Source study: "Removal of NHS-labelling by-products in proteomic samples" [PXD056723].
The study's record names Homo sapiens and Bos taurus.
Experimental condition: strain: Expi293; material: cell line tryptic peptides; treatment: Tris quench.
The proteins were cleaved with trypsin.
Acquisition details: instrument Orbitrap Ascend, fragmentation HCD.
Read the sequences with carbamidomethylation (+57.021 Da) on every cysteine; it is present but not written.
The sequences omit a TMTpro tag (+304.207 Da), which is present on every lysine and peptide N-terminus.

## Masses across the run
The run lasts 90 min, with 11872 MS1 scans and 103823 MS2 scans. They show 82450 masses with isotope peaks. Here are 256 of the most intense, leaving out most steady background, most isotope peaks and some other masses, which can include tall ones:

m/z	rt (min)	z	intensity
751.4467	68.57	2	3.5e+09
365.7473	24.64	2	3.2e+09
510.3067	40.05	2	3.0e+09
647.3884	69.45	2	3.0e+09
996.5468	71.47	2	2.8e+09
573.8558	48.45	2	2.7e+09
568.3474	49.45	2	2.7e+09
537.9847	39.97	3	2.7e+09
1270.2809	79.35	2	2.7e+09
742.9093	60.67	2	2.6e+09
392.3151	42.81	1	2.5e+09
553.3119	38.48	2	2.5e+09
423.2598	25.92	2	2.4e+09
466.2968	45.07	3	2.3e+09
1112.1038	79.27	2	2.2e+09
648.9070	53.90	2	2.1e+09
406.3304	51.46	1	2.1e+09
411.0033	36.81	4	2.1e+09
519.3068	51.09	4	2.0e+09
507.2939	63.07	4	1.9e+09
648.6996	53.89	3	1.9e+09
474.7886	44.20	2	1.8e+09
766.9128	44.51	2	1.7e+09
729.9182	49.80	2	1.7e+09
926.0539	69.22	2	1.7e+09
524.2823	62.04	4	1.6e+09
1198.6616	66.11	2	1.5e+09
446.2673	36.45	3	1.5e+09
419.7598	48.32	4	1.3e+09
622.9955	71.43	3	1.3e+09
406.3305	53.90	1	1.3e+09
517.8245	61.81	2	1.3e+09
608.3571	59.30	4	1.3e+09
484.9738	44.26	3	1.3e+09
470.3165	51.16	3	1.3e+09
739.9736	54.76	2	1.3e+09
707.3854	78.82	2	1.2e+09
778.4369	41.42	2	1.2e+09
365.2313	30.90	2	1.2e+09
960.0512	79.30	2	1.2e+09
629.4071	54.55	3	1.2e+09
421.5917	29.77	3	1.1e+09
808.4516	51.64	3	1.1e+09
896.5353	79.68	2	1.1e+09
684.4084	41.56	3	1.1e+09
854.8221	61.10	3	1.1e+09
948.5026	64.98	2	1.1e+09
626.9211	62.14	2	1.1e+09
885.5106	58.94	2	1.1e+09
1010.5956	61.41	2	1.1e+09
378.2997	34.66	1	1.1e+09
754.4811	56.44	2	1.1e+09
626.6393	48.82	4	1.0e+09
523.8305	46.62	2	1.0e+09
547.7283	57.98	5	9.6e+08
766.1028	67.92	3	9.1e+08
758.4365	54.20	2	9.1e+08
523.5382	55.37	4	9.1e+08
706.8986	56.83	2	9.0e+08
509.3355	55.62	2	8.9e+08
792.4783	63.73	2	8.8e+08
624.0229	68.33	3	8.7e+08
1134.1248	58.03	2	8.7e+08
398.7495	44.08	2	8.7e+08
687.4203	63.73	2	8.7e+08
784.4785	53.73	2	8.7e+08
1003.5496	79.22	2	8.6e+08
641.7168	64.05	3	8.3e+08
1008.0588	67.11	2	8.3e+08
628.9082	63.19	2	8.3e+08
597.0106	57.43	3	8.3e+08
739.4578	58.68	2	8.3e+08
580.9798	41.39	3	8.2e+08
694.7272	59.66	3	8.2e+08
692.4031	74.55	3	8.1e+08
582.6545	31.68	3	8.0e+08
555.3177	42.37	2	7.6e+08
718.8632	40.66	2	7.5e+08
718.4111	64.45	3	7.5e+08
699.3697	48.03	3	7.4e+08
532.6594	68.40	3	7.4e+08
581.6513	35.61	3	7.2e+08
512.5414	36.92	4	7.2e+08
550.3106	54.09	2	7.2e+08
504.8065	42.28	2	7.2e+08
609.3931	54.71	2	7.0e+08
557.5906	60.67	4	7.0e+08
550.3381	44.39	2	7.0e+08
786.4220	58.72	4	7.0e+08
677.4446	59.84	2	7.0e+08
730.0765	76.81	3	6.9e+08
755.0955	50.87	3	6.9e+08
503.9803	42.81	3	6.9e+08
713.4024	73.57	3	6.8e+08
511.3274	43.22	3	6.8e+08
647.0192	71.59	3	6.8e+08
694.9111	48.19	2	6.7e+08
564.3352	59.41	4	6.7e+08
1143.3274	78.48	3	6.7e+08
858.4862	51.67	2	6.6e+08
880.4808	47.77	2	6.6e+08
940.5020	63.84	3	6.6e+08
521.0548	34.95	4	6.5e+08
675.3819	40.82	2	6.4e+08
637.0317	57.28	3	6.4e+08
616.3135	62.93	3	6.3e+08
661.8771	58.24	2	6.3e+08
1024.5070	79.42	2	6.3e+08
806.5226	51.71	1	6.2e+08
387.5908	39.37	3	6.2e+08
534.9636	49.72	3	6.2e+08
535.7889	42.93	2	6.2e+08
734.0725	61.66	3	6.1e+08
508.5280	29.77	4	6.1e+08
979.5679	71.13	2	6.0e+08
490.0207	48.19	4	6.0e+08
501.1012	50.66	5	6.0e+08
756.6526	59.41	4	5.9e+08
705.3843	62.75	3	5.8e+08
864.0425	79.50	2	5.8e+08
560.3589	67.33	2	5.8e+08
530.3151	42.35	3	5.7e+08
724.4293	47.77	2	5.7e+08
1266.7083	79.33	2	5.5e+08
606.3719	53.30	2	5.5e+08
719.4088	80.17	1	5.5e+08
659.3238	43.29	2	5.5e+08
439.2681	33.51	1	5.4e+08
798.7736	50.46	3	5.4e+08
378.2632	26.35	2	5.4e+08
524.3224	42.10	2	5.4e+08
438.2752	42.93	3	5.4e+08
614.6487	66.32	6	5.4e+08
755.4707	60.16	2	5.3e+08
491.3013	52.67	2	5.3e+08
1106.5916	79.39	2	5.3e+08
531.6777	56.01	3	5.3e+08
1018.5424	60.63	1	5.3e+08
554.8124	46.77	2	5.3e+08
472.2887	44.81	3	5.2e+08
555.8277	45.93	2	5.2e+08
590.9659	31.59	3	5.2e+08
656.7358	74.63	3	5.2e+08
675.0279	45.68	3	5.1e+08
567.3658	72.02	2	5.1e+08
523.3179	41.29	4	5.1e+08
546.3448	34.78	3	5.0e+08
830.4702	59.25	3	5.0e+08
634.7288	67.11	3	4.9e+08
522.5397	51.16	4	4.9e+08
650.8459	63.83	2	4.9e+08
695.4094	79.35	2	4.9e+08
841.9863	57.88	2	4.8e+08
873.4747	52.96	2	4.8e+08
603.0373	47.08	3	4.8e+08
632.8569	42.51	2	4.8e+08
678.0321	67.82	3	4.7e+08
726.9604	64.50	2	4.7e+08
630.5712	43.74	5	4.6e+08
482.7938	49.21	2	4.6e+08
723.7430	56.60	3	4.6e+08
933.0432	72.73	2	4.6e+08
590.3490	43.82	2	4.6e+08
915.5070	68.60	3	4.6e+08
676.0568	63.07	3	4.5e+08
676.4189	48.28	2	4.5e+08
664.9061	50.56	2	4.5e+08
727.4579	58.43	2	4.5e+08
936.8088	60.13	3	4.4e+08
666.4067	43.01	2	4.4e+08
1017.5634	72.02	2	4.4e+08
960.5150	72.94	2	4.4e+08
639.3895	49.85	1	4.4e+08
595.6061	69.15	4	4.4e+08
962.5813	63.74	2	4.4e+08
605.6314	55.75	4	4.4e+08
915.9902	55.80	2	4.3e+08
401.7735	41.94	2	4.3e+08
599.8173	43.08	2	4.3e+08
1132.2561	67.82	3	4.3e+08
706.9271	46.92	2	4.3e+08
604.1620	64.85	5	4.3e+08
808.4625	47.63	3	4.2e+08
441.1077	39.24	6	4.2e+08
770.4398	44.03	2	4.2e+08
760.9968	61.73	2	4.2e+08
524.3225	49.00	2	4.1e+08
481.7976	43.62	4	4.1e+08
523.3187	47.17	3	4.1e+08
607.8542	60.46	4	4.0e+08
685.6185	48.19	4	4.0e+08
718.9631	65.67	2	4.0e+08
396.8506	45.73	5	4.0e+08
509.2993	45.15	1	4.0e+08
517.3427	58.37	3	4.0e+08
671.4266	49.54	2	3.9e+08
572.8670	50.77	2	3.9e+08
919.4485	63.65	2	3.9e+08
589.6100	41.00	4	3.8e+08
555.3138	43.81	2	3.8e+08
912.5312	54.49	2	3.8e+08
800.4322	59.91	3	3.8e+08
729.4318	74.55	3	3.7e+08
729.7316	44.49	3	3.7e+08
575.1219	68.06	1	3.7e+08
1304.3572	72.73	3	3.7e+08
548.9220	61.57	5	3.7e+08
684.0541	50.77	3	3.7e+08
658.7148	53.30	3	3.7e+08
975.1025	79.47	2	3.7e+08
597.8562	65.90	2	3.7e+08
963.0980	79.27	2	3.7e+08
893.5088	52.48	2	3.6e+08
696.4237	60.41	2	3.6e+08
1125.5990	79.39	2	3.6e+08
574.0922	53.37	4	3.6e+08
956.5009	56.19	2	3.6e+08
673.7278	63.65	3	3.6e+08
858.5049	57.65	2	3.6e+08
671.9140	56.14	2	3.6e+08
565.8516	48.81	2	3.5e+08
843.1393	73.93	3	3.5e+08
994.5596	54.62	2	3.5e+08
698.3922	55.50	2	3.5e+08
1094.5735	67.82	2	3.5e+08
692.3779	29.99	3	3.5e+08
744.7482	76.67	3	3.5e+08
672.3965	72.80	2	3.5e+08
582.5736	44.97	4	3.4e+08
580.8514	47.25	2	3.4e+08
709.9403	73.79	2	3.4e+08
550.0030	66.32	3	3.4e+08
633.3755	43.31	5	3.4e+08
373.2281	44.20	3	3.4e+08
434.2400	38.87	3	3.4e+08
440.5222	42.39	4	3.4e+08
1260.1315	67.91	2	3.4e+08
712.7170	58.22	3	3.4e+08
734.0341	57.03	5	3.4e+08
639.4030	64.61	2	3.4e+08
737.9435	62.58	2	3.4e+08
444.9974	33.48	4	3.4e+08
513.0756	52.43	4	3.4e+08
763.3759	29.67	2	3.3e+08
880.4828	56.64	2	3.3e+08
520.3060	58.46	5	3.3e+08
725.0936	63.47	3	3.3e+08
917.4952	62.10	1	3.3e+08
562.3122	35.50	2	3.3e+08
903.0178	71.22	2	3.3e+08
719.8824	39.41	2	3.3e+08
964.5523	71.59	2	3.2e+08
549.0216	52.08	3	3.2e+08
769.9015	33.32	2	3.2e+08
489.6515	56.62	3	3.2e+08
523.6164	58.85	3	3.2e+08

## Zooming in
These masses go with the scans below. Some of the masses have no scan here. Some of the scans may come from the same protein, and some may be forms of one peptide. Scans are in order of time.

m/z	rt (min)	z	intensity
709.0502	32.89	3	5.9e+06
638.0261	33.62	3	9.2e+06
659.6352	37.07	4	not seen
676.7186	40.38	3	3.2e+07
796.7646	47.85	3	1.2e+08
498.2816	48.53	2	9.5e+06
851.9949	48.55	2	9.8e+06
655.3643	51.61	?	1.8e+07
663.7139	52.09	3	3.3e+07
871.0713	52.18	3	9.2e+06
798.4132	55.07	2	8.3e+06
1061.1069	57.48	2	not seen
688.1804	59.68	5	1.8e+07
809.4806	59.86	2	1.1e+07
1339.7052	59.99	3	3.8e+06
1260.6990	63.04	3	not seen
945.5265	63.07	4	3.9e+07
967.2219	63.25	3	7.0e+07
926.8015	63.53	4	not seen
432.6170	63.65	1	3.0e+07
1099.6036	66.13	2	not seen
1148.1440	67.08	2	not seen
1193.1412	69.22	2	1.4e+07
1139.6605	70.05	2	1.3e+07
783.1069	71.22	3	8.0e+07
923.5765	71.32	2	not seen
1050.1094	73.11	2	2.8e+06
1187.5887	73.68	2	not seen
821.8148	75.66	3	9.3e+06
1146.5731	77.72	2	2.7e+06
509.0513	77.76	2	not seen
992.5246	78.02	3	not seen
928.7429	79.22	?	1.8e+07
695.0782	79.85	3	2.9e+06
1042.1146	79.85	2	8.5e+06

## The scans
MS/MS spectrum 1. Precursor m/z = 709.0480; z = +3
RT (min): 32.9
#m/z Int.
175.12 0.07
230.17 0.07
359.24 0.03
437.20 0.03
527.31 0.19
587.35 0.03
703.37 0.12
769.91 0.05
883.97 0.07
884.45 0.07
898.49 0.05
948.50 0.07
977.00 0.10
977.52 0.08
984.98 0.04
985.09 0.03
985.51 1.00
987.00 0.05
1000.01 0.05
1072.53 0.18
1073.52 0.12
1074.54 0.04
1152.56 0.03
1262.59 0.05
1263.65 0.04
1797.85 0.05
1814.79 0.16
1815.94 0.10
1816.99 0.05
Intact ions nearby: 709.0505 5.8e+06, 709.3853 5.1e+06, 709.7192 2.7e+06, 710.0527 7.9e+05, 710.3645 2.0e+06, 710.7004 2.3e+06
Annotation:
b4^2 527.31
y10 1072.53
precursor-17^3 703.37
y1 175.12
y3 359.24
y5 587.35
Candidates, best first:
1. SNKDGGNQEVEIAR [good, 90%]
Protein: cAMP-dependent protein kinase type II-alpha regulatory subunit (PRKAR2A, P13861)

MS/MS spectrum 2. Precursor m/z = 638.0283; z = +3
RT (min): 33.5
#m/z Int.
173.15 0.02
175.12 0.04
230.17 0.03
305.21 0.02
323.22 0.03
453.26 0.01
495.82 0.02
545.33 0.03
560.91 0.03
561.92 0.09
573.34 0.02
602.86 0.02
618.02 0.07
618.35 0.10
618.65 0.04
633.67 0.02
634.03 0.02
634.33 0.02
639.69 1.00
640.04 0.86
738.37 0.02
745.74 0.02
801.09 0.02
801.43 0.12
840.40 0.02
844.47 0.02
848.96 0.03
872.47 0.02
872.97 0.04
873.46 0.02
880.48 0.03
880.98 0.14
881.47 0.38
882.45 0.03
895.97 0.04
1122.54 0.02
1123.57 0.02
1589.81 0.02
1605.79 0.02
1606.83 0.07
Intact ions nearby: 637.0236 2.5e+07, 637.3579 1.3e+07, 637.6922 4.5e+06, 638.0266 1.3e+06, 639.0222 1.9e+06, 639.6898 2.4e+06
Annotation: none
Candidates, best first: unassigned

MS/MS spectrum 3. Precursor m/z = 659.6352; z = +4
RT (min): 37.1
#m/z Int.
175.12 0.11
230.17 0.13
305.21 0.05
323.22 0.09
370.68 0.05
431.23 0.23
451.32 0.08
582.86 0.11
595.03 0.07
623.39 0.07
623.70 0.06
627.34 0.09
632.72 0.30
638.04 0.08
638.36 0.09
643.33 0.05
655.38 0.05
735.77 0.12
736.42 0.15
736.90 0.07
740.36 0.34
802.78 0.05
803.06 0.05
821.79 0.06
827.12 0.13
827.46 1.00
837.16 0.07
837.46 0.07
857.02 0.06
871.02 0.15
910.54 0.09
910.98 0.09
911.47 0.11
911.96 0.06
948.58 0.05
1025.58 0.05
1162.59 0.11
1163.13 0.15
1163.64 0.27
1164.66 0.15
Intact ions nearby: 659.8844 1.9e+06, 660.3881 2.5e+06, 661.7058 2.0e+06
Annotation:
y6 740.36
b9^3 632.72
y3 431.23
b12^3 735.77
y1 175.12
b5^2 582.86
b8^3 595.03
tag ion 305.21
b9^2 948.58
y6^2 370.68
precursor-17^4 655.38
Candidates, best first:
1. AKIQDKEGIPPDQQR [tentative, 60%]
2. GKIQEKEGIPPDQQR [speculative, 30%]
Protein: Ubiquitin-ribosomal protein eS31 fusion protein (RPS27A, P62979) (or a close relative), if the peptide is right

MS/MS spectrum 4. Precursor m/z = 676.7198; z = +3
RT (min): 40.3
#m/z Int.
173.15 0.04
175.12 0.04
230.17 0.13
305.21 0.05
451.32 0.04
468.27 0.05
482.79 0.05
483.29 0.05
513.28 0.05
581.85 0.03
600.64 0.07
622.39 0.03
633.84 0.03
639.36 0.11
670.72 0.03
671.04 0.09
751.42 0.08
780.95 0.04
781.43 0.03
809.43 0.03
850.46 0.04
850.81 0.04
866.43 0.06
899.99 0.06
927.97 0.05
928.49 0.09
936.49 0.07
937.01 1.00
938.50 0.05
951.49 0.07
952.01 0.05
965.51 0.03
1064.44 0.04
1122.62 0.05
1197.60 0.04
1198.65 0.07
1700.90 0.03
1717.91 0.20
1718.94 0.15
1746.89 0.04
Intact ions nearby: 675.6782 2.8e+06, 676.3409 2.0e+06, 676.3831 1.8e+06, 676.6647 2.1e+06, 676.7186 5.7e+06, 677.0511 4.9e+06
Annotation:
b5^2 639.36
precursor-17^3 671.04
y4 751.42
y5 866.43
b1 468.27
tag ion 305.21
y1 451.32
y8^2 780.95
precursor-18^3 670.72
b4^2 581.85
y3 622.39
y6 965.51
Candidates, best first:
1. YYKVDENGK [good, 90%]
Protein: Ubiquitin-ribosomal protein eS31 fusion protein (RPS27A, P62979)

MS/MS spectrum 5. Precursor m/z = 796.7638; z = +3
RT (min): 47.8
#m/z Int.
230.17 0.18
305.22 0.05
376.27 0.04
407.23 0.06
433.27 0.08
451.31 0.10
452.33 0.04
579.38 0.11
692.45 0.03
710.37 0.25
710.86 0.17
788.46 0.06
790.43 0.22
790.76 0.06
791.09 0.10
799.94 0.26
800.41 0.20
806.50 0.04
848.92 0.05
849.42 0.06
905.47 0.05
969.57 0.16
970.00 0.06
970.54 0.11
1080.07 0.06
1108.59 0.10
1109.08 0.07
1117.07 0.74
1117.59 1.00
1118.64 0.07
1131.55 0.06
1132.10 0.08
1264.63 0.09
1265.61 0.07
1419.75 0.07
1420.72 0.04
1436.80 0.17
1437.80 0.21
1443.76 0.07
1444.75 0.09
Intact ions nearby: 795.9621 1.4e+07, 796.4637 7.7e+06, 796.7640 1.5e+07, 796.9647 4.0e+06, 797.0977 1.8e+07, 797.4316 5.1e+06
Annotation:
y11^2 799.94
b10^2 710.37
b4 790.43
y5 969.57
y2 579.38
precursor-17^3 791.09
y1 451.31
b1 433.27
b10 1419.75
precursor-18^3 790.76
y14-17^2 970.00
b12^2 M+1 849.42
b13^2 905.47
b12^2 848.92
y4 806.50
y3 692.45
Candidates, best first:
1. QLEDGRTLSDYNIQK [firm, 99%]
Protein: Ubiquitin-ribosomal protein eS31 fusion protein (RPS27A, P62979) (or a close relative)

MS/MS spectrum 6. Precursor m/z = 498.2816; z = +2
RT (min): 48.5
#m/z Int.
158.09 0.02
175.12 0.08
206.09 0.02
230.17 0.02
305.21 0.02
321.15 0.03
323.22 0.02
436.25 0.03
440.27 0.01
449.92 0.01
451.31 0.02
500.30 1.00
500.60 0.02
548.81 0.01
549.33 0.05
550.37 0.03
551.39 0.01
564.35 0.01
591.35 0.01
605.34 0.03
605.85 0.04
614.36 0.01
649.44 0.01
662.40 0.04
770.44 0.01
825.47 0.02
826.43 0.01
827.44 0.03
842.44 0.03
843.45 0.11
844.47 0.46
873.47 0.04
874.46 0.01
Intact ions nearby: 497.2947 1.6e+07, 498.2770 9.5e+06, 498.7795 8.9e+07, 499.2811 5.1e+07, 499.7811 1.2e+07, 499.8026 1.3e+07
Annotation: none
Candidates, best first: unassigned

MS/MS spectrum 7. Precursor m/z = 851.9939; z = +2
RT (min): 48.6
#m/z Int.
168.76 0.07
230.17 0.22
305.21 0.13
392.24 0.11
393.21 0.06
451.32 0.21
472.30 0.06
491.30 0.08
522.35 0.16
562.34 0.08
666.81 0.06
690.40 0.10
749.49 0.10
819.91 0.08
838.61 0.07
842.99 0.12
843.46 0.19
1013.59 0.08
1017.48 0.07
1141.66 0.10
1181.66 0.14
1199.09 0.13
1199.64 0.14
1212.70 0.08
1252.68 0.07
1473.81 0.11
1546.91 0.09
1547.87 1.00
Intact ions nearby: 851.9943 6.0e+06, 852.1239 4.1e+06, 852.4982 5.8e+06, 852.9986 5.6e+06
Annotation:
y1 451.32
y2 522.35
b9 1181.66
tag ion 305.21
precursor-18^2 842.99
b1 392.24
b4 690.40
y8 1141.66
y5 749.49
y9 1212.70
b3 562.34
b2 491.30
y7 1013.59
b10 1252.68
Candidates, best first:
1. SVAQYTGGIAK [firm, 99%]
Protein: Mitochondrial-processing peptidase subunit alpha (PMPCA, Q10713)

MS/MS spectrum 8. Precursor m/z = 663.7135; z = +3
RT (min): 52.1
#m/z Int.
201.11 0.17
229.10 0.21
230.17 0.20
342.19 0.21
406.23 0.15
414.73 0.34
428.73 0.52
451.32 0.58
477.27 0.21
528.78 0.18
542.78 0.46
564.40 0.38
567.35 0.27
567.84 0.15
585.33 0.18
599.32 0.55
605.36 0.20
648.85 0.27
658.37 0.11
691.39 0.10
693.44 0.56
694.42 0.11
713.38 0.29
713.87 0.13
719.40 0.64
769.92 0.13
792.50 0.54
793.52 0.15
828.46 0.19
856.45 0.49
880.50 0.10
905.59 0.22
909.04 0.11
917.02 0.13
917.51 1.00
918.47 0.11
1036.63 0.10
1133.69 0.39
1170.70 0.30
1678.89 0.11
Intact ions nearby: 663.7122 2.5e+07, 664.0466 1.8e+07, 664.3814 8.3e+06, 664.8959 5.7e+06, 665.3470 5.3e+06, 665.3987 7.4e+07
Annotation:
b4 719.40
y1 451.32
y3 693.44
b8^2 599.32
y4 792.50
b5^2 428.73
b5 856.45
b7^2 542.78
y7 1133.69
y2 564.40
b10^2 713.38
y7^2 567.35
b9^2 648.85
y5 905.59
b6^2 477.27
internal PML 342.19
internal PM 229.10
b3 605.36
internal PM-28 201.11
b11^2 769.92
y6 1036.63
Candidates, best first:
1. TAQNHPMLVELK [firm, 99%]
Protein: U6 snRNA-associated Sm-like protein LSm4 (LSM4, Q9Y4Z0)

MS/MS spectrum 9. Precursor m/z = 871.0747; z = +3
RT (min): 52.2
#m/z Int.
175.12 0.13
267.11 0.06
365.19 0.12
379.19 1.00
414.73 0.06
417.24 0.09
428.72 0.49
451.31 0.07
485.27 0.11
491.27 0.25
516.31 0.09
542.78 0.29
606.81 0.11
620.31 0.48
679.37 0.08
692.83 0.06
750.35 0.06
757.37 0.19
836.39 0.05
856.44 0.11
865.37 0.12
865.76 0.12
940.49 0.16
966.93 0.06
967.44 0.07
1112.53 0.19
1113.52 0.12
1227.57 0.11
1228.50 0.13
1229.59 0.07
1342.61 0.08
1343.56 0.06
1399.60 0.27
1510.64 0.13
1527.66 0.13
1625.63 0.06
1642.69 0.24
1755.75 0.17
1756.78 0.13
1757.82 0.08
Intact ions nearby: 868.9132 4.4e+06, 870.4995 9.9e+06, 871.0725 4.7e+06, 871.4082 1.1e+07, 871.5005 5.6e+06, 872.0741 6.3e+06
Annotation:
b4^2 379.19
b5^2 428.72
b3 620.31
b7^2 542.78
y12 1399.60
b2 491.27
y14 1642.69
b4 757.37
y9 1112.53
y15 1755.75
y7 940.49
y1 175.12
y13-17 1510.64
y13 1527.66
b8^2 606.81
b5 856.44
y10 1227.57
b6^2 485.27
y4 516.31
y3 417.24
y11 1342.61
y5 679.37
b15^2 966.93
b11^2 750.35
b10^2 692.83
y14-17 1625.63
internal EH 267.11
b13^2 836.39
Candidates, best first:
1. ADEHVIDQGDDGDNFYVIER [firm, 99%]
Protein: cAMP-dependent protein kinase type II-alpha regulatory subunit (PRKAR2A, P13861)

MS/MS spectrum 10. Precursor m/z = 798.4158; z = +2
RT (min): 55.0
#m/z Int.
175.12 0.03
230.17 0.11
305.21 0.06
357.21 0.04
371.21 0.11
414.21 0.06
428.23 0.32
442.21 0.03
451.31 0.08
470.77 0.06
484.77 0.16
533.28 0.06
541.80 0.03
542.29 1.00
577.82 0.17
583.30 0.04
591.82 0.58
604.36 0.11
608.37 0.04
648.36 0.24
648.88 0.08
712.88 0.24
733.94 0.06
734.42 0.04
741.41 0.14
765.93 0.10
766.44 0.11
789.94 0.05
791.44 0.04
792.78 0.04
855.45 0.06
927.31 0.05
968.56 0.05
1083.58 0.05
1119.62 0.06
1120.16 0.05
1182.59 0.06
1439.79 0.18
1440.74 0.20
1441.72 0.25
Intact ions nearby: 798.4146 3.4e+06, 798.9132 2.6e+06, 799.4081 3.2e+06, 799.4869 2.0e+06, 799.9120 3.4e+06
Annotation: none
Candidates, best first: unknown

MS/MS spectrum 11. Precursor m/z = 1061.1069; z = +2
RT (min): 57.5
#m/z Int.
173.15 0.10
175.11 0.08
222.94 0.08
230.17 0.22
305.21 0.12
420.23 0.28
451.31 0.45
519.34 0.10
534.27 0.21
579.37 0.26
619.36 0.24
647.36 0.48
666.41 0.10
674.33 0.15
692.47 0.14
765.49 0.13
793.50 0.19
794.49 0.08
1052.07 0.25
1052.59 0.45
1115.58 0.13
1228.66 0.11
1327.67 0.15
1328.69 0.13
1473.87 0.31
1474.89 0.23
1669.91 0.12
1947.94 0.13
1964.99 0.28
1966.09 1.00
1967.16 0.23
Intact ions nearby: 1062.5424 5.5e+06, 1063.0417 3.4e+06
Annotation:
b3 647.36
y1 451.31
y10 1473.87
b1 420.23
y2 579.37
precursor-17^2 1052.07
a3 619.36
b2 534.27
y4 793.50
y3 692.47
tag ion 305.21
b12 1669.91
b8 1228.66
Candidates, best first:
1. DNLPLQENVTIQK with an M+1 precursor [good, 95%]
Protein: Kinesin-like protein KIF2C (KIF2C, Q99661)

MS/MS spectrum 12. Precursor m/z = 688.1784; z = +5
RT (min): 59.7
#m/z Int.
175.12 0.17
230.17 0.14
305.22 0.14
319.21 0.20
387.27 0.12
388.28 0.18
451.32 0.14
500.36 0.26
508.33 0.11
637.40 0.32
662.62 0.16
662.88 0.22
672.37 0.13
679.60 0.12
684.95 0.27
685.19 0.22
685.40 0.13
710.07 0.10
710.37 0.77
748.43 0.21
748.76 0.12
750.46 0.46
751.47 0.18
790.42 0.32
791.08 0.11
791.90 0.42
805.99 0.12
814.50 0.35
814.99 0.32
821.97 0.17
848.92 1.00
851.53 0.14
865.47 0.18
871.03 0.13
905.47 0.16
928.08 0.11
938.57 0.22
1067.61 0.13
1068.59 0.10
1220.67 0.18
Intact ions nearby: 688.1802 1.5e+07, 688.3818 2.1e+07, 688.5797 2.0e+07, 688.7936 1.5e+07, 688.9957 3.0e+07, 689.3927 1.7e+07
Compared with scan 5, this peptide measures about 1048.59 Da heavier. The peaks in common include scan 5's b4, b10^2, b12^2 and b13^2.
Annotation:
b12^2 848.92
b10^2 710.37
y10^2 750.46
b11^2 791.90
y11^2 814.50
y5 637.40
b4 790.42
y4 500.36
y8 938.57
y5^2 319.21
y1 175.12
b13^2 905.47
y7 851.53
y9 1067.61
y12^2 871.03
y3 387.27
y11-17^2 805.99
Candidates, best first:
1. QLEDGRTLSDYNIQKESTLHLVLR [firm, 99%]
Protein: Ubiquitin-ribosomal protein eS31 fusion protein (RPS27A, P62979) (or a close relative)

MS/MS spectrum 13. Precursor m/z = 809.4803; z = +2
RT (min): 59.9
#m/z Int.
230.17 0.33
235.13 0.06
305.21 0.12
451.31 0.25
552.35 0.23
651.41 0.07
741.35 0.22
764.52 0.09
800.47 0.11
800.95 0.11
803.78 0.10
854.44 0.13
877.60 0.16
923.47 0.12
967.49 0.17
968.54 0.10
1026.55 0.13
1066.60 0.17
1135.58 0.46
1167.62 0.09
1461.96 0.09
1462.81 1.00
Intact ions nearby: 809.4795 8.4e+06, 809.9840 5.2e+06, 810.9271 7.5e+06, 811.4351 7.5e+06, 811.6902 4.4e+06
Annotation:
b7 1066.60
y5 877.60
y4 764.52
Candidates, best first:
1. GTYDILVTK [fair, 75%]
Protein: cAMP-dependent protein kinase type II-alpha regulatory subunit (PRKAR2A, P13861), if the peptide is right

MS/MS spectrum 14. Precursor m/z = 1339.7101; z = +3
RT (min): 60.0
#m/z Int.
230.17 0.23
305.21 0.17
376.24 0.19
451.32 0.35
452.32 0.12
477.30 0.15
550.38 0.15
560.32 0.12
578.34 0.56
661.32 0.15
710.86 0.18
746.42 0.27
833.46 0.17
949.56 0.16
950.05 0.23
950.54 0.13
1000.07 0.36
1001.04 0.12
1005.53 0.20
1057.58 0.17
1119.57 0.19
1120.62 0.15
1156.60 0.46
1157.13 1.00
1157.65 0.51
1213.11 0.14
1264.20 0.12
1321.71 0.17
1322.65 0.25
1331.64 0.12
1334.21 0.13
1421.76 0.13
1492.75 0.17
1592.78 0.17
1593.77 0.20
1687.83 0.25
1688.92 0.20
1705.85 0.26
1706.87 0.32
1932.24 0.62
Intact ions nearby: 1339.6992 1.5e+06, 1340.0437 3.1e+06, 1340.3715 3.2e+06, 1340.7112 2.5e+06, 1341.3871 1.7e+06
Annotation:
b3 578.34
y12^2 1000.07
y1 451.32
y11^2 M+1 950.05
b8 1005.53
b14 M+1 1593.77
b9 1119.57
b1 376.24
b6 833.46
b14 1592.78
y13^2 1057.58
tag ion 305.21
y11^2 949.56
y2 550.38
b2 477.30
Candidates, best first:
1. ATTPASTANSDVATIPTDTPLKEENEGFVK [good, 90%]
Protein: C-Jun-amino-terminal kinase-interacting protein 4 (SPAG9, O60271)

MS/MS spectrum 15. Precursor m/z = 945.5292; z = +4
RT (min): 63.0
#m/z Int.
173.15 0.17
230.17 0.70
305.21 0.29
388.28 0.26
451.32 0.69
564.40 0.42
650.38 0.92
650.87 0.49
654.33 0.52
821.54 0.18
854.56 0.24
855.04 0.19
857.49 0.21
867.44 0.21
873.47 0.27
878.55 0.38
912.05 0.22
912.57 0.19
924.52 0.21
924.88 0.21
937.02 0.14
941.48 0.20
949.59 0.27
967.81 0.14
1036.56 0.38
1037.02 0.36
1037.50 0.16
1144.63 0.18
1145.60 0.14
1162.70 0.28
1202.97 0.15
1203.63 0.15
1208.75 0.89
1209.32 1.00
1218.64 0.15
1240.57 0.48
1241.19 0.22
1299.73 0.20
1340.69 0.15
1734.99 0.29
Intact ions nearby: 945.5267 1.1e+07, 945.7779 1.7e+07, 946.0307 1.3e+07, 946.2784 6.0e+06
Annotation:
b6^2 650.38
y1 451.32
b3 654.33
y2 564.40
y6 878.55
tag ion 305.21
y10 1162.70
y7 949.59
y12^2 854.56
y13^2 912.05
b5 867.44
b6 1299.73
y5 821.54
Candidates, best first:
1. SFDVNKPGCEVDDLKGGVAGGSILK [good, 85%]
Protein: Eukaryotic translation initiation factor 2 subunit 3 (EIF2S3, P41091) (or a close relative)

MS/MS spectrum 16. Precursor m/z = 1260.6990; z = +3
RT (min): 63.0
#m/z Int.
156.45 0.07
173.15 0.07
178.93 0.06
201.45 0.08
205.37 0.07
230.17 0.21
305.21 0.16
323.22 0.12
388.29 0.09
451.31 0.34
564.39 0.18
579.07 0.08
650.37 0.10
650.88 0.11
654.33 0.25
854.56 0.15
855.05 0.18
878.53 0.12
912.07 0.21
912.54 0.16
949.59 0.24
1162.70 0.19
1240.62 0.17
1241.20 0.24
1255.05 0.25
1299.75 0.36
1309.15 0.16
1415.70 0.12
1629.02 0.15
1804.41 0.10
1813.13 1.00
Annotation:
b6 1299.75
y1 451.31
b3 654.33
y7 949.59
y13^2 912.07
y10 1162.70
y2 564.39
tag ion 305.21
y12^2 854.56
b6^2 650.37
Candidates, best first:
1. SFDVNKPGCEVDDLKGGVAGGSILK with an M+1 precursor [good, 90%]
Protein: Eukaryotic translation initiation factor 2 subunit 3 (EIF2S3, P41091) (or a close relative)

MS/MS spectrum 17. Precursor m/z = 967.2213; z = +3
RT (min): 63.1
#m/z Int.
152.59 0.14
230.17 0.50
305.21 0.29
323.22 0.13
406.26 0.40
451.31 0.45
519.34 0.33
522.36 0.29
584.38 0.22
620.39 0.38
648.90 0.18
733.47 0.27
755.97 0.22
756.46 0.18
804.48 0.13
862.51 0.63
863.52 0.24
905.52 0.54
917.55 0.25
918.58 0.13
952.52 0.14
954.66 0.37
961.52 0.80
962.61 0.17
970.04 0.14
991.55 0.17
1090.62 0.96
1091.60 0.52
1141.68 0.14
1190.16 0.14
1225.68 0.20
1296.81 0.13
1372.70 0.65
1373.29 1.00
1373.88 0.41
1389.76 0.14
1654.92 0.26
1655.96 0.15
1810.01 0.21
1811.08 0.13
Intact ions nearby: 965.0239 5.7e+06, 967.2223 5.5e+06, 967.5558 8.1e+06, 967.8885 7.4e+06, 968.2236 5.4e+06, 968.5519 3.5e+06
Annotation:
b7 1090.62
y12-17^2 961.52
b5 862.51
y11^2 905.52
y1 451.31
b1 406.26
b3 620.39
y3 954.66
b2 519.34
y2 522.36
b4 733.47
y8^2 755.97
y5^2 584.38
y11 1810.01
y6^2 648.90
b10 1389.76
y12^2 970.04
y6 1296.81
y9-18^2 804.48
Candidates, best first:
1. TITLEVEPSDTIENVKAK [firm, 99%]
Protein: Ubiquitin-ribosomal protein eS31 fusion protein (RPS27A, P62979) (or a close relative)

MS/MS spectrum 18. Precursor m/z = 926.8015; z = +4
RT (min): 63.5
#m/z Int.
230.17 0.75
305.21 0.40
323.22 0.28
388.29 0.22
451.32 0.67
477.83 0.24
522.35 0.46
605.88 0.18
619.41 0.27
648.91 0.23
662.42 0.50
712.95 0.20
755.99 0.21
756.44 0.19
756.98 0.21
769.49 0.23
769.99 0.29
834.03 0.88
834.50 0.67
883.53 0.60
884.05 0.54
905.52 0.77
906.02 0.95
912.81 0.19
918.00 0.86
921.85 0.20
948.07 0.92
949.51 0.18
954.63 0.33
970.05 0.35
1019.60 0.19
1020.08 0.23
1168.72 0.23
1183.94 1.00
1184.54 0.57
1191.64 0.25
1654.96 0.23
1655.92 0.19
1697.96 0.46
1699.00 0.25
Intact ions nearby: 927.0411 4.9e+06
Relative to scan 17, this peptide measures about 804.53 Da heavier. Shared peaks include scan 17's y1, y2, y3, y6^2, y11^2 and y12^2.
Annotation:
y11^2 M+1 906.02
b12^2 948.07
b10^2 834.03
y11^2 905.52
y1 451.32
b11^2 883.53
b7^2 662.42
y2 522.35
tag ion 305.21
y12^2 970.05
y3 954.63
b9^2 M+1 769.99
y3^2 477.83
y6^2 648.91
b9^2 769.49
b8^2 712.95
y13^2 1019.60
b6^2 605.88
Candidates, best first:
1. TLTGKTITLEVEPSDTIENVKAK [good, 90%]
Protein: Ubiquitin-ribosomal protein eS31 fusion protein (RPS27A, P62979) (or a close relative)

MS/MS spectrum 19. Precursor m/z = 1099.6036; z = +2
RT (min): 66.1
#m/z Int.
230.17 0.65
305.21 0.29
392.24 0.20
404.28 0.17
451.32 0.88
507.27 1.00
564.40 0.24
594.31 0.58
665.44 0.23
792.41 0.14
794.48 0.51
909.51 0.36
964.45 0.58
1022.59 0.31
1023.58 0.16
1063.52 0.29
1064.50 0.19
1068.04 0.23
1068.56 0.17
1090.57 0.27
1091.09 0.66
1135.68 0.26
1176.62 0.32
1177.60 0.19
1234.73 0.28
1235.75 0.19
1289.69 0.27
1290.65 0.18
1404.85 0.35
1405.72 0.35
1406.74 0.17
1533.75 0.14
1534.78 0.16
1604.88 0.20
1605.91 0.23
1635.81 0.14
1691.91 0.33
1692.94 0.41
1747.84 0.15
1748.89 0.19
Annotation:
b2 507.27
y1 451.32
precursor-17^2 1091.09
b3 594.31
b7 964.45
y4 794.48
y5 909.51
y13 1691.91
y6 1022.59
tag ion 305.21
b8 1063.52
y8 1234.73
precursor-18^2 1090.57
b10 1289.69
y7 1135.68
y2 564.40
y3 665.44
y12 1604.88
b1 392.24
b12 1533.75
b5 792.41
Candidates, best first:
1. SDSPTGDVLLDETLK [firm, 99%]
Protein: Golgi phosphoprotein 3-like (GOLPH3L, Q9H4A5)

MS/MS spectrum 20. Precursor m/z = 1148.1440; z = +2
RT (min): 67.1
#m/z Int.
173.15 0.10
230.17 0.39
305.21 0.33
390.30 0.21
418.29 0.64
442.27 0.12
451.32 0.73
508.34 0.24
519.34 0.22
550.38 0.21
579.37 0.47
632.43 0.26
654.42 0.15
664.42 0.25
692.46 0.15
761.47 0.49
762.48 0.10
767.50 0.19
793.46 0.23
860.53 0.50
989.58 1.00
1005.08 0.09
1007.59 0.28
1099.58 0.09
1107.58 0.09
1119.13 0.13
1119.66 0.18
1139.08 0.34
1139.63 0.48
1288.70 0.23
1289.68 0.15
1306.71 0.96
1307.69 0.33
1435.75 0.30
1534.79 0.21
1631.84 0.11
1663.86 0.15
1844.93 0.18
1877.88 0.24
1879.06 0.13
Annotation:
b6 989.58
y9 1306.71
y1 451.32
b1 418.29
b5 860.53
b4 761.47
precursor-17^2 1139.63
tag ion 305.21
y10 1435.75
y6 1007.59
b3 632.43
y3 664.42
y4 793.46
b9 1288.70
b2 519.34
y2 550.38
y11 1534.79
a1 390.30
b14 1844.93
y12 1663.86
y9-17 1289.68
b12 1631.84
Candidates, best first:
1. ITLEVEPSDTIENVK [firm, 99%]
Protein: Ubiquitin-ribosomal protein eS31 fusion protein (RPS27A, P62979) (or a close relative)

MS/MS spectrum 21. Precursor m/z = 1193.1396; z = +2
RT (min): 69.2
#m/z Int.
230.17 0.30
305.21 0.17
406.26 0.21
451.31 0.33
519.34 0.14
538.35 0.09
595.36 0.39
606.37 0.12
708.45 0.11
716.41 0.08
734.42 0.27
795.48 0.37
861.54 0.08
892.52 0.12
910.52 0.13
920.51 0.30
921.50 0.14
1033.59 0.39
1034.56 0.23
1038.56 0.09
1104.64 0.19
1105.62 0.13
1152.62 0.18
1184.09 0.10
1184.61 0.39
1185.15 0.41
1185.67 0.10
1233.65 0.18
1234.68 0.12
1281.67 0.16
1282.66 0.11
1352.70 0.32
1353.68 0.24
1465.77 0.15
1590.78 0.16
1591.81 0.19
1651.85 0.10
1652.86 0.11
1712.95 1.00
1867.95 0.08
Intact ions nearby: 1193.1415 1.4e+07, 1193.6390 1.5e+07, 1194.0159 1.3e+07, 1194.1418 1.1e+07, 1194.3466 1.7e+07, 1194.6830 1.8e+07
Annotation:
b6 1033.59
y3 595.36
precursor-17^2 1184.61
y5 795.48
y1 451.31
y10 1352.70
b5 920.51
b4 734.42
b1 406.26
b7 1104.64
y8 1152.62
b8 1233.65
tag ion 305.21
b11 1590.78
y9 1281.67
y11 1465.77
b2 519.34
y6 910.52
y6-18 892.52
b3 606.37
y12 M+1 1652.86
y4 708.45
y12 1651.85
y2 538.35
y7 1038.56
b4-18 716.41
Candidates, best first:
1. TLSQWIAENQDSLGSK [firm, 99%]
Protein: Mannose-6-phosphate isomerase (MPI, P34949)

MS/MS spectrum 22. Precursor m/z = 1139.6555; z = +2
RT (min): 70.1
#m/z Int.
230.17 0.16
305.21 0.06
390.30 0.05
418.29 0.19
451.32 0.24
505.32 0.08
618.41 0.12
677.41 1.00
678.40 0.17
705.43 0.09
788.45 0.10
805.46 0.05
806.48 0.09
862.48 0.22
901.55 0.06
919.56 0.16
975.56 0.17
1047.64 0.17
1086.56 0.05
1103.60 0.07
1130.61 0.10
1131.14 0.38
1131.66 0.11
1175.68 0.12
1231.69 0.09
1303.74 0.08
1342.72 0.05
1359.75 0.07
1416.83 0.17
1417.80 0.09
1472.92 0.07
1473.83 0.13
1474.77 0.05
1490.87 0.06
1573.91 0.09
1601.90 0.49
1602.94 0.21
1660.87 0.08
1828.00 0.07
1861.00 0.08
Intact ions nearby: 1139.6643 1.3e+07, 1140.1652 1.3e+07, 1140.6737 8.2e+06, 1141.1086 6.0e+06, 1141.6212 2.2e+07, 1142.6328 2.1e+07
Annotation:
y3 677.41
b12 1601.90
precursor-17^2 1131.14
y1 451.32
y5 862.48
b1 418.29
b7 1047.64
y6 975.56
b10 1416.83
b6 919.56
b11 1473.83
b8 1175.68
b3 618.41
y4-17 788.45
b5 806.48
y11 1573.91
y8 1231.69
b4 705.43
b9 1303.74
y14 1861.00
b2 505.32
y9 1359.75
b14 1828.00
b6-18 901.55
tag ion 305.21
a1 390.30
y4 805.46
y9-17 1342.72
Candidates, best first:
1. ISLSTLQQQLGQPEK [firm, 99%]
Protein: General transcription factor 3C polypeptide 3 (GTF3C3, Q9Y5Q9)

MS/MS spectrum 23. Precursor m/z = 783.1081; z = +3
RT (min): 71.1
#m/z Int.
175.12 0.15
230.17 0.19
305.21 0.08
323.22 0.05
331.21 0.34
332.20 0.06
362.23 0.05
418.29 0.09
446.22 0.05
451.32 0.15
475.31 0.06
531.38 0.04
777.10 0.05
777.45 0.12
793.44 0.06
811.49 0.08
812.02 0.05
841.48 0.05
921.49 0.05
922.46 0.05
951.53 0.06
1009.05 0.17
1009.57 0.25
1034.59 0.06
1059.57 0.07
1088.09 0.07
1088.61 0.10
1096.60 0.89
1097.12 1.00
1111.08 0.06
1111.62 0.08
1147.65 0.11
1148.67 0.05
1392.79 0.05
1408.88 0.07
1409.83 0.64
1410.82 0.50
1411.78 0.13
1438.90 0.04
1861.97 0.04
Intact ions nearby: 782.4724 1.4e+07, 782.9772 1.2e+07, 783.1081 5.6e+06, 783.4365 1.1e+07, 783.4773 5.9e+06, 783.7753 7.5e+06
Annotation:
y3 331.21
b13^2 1009.05
y1 175.12
b12^2 951.53
b5 793.44
b2 475.31
precursor-18^3 777.10
b1 362.23
y4 446.22
Candidates, best first:
1. GIFNGFSVTLKEDGVR [good, 90%]
Protein: Solute carrier family 25 member 3 (SLC25A3, Q00325)

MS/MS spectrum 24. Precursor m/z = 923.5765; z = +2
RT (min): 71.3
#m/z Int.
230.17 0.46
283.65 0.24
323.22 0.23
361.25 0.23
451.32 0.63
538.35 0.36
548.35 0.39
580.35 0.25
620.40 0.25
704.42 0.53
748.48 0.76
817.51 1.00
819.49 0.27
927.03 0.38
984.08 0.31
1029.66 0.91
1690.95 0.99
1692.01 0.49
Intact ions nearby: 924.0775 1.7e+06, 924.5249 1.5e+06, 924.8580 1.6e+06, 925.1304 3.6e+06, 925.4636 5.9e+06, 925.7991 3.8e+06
Annotation:
b5 817.51
y7 1029.66
y4 748.48
y1 451.32
b4 704.42
y2 538.35
Candidates, best first:
1. TQGIIPLAPISK [good, 90%]
Protein: Integrator complex subunit 13 (INTS13, Q9NVM9)

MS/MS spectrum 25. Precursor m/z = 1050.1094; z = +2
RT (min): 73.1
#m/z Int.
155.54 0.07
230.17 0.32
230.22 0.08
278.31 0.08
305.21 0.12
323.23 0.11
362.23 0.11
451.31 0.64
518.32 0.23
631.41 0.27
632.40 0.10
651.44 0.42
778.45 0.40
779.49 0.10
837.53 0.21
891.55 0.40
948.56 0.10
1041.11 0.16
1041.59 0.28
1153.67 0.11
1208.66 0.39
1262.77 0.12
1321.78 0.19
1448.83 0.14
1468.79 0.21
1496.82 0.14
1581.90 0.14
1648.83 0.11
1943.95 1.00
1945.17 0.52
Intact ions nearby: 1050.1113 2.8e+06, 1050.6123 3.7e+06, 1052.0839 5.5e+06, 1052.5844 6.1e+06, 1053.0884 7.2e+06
Annotation:
y1 451.31
y3 651.44
b6 891.55
y9 1208.66
precursor-17^2 1041.59
b4 631.41
b3 518.32
y5 837.53
y10 1321.78
precursor-18^2 1041.11
y12 1581.90
b1 362.23
y6-18 948.56
Candidates, best first:
1. GGVLFIGANESVSLK [firm, 99%]
Protein: Mannose-6-phosphate isomerase (MPI, P34949)

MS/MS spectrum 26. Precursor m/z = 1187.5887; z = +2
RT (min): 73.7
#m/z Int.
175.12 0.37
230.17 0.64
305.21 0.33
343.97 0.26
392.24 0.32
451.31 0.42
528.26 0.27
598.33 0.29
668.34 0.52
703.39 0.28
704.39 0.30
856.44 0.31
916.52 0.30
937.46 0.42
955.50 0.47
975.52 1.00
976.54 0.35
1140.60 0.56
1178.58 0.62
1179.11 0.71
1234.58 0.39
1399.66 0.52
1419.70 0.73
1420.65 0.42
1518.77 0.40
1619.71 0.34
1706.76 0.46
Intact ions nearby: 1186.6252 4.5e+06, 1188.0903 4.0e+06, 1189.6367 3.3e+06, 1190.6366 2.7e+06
Annotation:
y7 975.52
y12 1419.70
precursor-17^2 1179.11
precursor-18^2 1178.58
b8 1140.60
b11 1399.66
b6 955.50
y13 1518.77
y1 175.12
tag ion 305.21
b1 392.24
b5 856.44
y4 598.33
Candidates, best first:
1. SFESTVGQGSDTYIYIFR [good, 90%]
Protein: Cation-dependent mannose-6-phosphate receptor (M6PR, P20645)

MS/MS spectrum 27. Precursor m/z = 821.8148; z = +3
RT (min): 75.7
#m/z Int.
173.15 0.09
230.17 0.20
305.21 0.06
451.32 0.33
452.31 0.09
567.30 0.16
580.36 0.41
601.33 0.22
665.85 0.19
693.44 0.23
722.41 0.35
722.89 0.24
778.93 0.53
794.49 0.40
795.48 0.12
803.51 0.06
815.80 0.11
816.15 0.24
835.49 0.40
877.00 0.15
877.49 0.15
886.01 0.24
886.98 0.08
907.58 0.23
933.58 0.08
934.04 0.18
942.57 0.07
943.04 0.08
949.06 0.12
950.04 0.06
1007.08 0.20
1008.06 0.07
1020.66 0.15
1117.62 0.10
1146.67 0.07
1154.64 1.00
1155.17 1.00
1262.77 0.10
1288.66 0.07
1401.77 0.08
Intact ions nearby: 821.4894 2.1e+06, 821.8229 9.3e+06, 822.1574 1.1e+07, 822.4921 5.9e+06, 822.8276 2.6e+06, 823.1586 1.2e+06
Annotation:
b8^2 778.93
y2 580.36
b9^2 835.49
y4 794.49
b7^2 722.41
y1 451.32
b10^2 886.01
precursor-17^3 816.15
y3 693.44
y5 907.58
b5^2 601.33
b12^2 1007.08
b6^2 665.85
b11-17^2 934.04
b2 567.30
y6 1020.66
b10-17^2 877.49
b10-18^2 877.00
y11^2 949.06
precursor-18^3 815.80
y8 1262.77
b11^2 942.57
tag ion 305.21
Candidates, best first:
1. FDSKDEILLTLEK [firm, 99%]
Protein: Mitochondrial-processing peptidase subunit alpha (PMPCA, Q10713)

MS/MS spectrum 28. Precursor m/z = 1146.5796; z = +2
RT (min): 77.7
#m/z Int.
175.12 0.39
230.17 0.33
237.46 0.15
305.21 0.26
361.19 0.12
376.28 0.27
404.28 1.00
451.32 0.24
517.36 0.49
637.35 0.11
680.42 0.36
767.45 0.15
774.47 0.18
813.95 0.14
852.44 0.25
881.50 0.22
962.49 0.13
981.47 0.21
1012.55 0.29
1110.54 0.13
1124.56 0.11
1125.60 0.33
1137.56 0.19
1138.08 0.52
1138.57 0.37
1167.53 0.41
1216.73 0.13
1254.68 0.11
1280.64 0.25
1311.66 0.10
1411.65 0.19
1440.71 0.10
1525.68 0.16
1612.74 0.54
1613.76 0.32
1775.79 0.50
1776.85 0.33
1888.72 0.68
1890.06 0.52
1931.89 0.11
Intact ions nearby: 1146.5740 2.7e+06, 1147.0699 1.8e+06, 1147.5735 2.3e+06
Annotation:
b1 404.28
y13 1612.74
precursor-17^2 1138.08
y14 1775.79
b2 517.36
y9 1167.53
y1 175.12
b3 680.42
b7 1125.60
b6 1012.55
a1 376.28
y10 1280.64
y6 852.44
b5 881.50
y7 981.47
precursor-18^2 1137.56
y11 1411.65
y12 1525.68
b4 767.45
y8 1110.54
y2 361.19
y4 637.35
b10 1440.71
b9 1311.66
Candidates, best first:
1. VLYSNMLGEENTYLWR [firm, 99%]
Protein: Solute carrier family 25 member 3 (SLC25A3, Q00325)

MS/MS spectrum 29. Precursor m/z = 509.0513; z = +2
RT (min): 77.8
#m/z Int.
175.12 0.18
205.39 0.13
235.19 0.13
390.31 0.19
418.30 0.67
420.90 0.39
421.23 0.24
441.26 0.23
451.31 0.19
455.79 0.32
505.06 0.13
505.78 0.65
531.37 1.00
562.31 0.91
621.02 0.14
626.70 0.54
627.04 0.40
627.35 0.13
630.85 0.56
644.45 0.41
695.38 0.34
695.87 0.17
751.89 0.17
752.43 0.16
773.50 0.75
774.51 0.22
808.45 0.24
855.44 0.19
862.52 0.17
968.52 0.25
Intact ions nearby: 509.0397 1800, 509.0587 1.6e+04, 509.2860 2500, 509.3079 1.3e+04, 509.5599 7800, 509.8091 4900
Annotation: none
Candidates, best first: unknown

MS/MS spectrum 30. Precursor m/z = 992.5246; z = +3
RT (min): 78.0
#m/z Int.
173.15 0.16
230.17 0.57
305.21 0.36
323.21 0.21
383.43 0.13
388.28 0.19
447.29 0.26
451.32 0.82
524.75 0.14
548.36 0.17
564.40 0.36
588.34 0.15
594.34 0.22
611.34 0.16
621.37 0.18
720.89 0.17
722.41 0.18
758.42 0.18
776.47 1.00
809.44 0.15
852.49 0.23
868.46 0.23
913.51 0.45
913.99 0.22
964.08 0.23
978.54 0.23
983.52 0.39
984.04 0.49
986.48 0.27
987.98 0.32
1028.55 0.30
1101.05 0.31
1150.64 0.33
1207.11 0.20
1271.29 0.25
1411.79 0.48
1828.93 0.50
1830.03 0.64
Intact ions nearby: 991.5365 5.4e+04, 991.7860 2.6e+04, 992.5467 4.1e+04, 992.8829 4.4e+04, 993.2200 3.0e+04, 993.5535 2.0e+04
Annotation:
y4 776.47
y1 451.32
tag ion 305.21
y2 564.40
b8 1150.64
y6 1028.55
b2 447.29
b3 594.34
b4 722.41
y10^2 720.89
b5 809.44
Candidates, best first:
1. AAFQSLLDAQADEAVLDHPDLK [good, 90%]
Protein: COMM domain-containing protein 3 (COMMD3, Q9UBI1)

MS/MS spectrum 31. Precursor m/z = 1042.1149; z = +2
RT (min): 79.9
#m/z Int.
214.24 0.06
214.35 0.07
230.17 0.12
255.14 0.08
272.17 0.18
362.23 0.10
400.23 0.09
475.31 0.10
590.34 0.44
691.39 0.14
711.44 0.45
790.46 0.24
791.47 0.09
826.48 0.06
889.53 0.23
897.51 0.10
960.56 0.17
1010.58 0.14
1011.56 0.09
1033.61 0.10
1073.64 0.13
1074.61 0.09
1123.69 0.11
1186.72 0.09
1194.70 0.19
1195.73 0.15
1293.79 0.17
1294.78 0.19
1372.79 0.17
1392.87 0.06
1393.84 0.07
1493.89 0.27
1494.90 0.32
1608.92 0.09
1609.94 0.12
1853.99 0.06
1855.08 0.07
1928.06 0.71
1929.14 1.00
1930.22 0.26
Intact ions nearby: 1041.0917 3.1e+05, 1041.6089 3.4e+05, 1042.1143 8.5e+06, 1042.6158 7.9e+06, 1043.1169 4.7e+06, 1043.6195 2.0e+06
Annotation:
y6 711.44
b3 590.34
y14 M+1 1494.90
y14 1493.89
b5 790.46
b6 889.53
y11 1194.70
y2 272.17
b7 960.56
b11 1372.79
y12 1293.79
b4 691.39
y9 1010.58
b8 1073.64
y10 1123.69
precursor-17^2 1033.61
b2 475.31
y8 897.51
b1 362.23
y3 400.23
y15 1608.92
b9 1186.72
y2-17 255.14
y7 826.48
Candidates, best first:
1. GLDTVVALLADVVLQPR [firm, 99%]
Protein: Mitochondrial-processing peptidase subunit alpha (PMPCA, Q10713)

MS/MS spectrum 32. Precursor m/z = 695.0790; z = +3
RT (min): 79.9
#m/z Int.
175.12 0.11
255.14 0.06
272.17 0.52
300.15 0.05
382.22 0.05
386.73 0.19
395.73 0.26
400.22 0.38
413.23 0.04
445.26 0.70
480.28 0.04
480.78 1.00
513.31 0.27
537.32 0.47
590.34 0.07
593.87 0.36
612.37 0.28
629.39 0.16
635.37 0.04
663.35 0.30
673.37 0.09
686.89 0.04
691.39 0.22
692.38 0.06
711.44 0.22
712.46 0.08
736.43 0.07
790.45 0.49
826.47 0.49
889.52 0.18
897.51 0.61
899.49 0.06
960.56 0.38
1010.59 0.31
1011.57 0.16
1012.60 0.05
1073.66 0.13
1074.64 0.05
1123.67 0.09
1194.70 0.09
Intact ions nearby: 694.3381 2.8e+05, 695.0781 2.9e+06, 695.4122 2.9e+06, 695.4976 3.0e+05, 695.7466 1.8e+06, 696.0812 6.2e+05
The same neutral mass as scan 31, at another charge and at about the same time. The peaks in common include scan 31's y2, y3, y6, y7, y8, y9, y10 and y11.
Annotation:
y8 897.51
y2 272.17
y7 826.47
b5 790.45
y3 400.22
b7 960.56
y9 1010.59
y5 612.37
y4 513.31
y6 711.44
b4 691.39
b6 889.52
y1 175.12
b4-18 673.37
y10 1123.67
y11 1194.70
b3 590.34
y2-17 255.14
y3-18 382.22
internal LAD 300.15
internal LLAD 413.23
Candidates, best first:
1. GLDTVVALLADVVLQPR [firm, 99%]
Protein: Mitochondrial-processing peptidase subunit alpha (PMPCA, Q10713)

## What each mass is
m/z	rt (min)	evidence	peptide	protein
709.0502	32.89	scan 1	SNKDGGNQEVEIAR	PRKAR2A
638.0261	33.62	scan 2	unlabelled	-
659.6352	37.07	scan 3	AKIQDKEGIPPDQQR (uncertain)	RPS27A (or a close relative), if the peptide is right
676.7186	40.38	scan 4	YYKVDENGK	RPS27A
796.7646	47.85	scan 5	QLEDGRTLSDYNIQK	RPS27A (or a close relative)
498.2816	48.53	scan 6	unlabelled	-
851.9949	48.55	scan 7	SVAQYTGGIAK	PMPCA
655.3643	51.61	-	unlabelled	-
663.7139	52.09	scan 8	TAQNHPMLVELK	LSM4
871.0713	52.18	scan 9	ADEHVIDQGDDGDNFYVIER	PRKAR2A
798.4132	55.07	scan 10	unlabelled	-
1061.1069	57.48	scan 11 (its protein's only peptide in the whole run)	DNLPLQENVTIQK with an M+1 precursor	KIF2C (rests on one peptide)
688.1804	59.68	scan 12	QLEDGRTLSDYNIQKESTLHLVLR	RPS27A (or a close relative)
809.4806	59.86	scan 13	GTYDILVTK (uncertain)	PRKAR2A, if the peptide is right
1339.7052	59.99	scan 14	ATTPASTANSDVATIPTDTPLKEENEGFVK	SPAG9
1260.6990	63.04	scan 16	SFDVNKPGCEVDDLKGGVAGGSILK with an M+1 precursor	EIF2S3 (or a close relative)
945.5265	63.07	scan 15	SFDVNKPGCEVDDLKGGVAGGSILK	EIF2S3 (or a close relative)
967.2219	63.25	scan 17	TITLEVEPSDTIENVKAK	RPS27A (or a close relative)
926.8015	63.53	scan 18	TLTGKTITLEVEPSDTIENVKAK	RPS27A (or a close relative)
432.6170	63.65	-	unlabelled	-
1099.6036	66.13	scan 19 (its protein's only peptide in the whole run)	SDSPTGDVLLDETLK	GOLPH3L (rests on one peptide)
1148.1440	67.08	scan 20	ITLEVEPSDTIENVK	RPS27A (or a close relative)
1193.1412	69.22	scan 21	TLSQWIAENQDSLGSK	MPI
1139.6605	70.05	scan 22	ISLSTLQQQLGQPEK	GTF3C3
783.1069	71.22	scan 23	GIFNGFSVTLKEDGVR	SLC25A3
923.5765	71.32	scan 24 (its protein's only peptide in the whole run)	TQGIIPLAPISK	INTS13 (rests on one peptide)
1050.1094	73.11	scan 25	GGVLFIGANESVSLK	MPI
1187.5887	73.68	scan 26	SFESTVGQGSDTYIYIFR	M6PR
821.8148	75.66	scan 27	FDSKDEILLTLEK	PMPCA
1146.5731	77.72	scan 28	VLYSNMLGEENTYLWR	SLC25A3
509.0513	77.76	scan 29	unlabelled	-
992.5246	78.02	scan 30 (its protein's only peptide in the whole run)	AAFQSLLDAQADEAVLDHPDLK	COMMD3 (rests on one peptide)
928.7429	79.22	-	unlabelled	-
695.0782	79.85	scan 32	GLDTVVALLADVVLQPR	PMPCA
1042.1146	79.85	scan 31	GLDTVVALLADVVLQPR	PMPCA

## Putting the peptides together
- Scans 1 and 9: 2 peptides of cAMP-dependent protein kinase type II-alpha regulatory subunit (PRKAR2A, P13861). These scans cover residues 162-181 and 316-329 of its 404 residues. Scan 13 may belong here too.
- Scans 4, 5, 12, 17, 18 and 20: 6 peptides of Ubiquitin-ribosomal protein eS31 fusion protein (RPS27A, P62979). These scans cover residues 7-29, 49-72 and 105-113 of its 156 residues. 5 of the peptides could also come from a close relative. Scan 3 may belong here too.
- Scans 7, 27, 31 and 32: 3 peptides of Mitochondrial-processing peptidase subunit alpha (PMPCA, Q10713). These scans cover residues 123-135, 159-175 and 289-299 of its 525 residues.
- Scans 21 and 25: 2 peptides of Mannose-6-phosphate isomerase (MPI, P34949). These scans cover residues 70-85 and 393-407 of its 423 residues.
- Scans 23 and 28: 2 peptides of Solute carrier family 25 member 3 (SLC25A3, Q00325). These scans cover residues 102-117 and 146-161 of its 362 residues.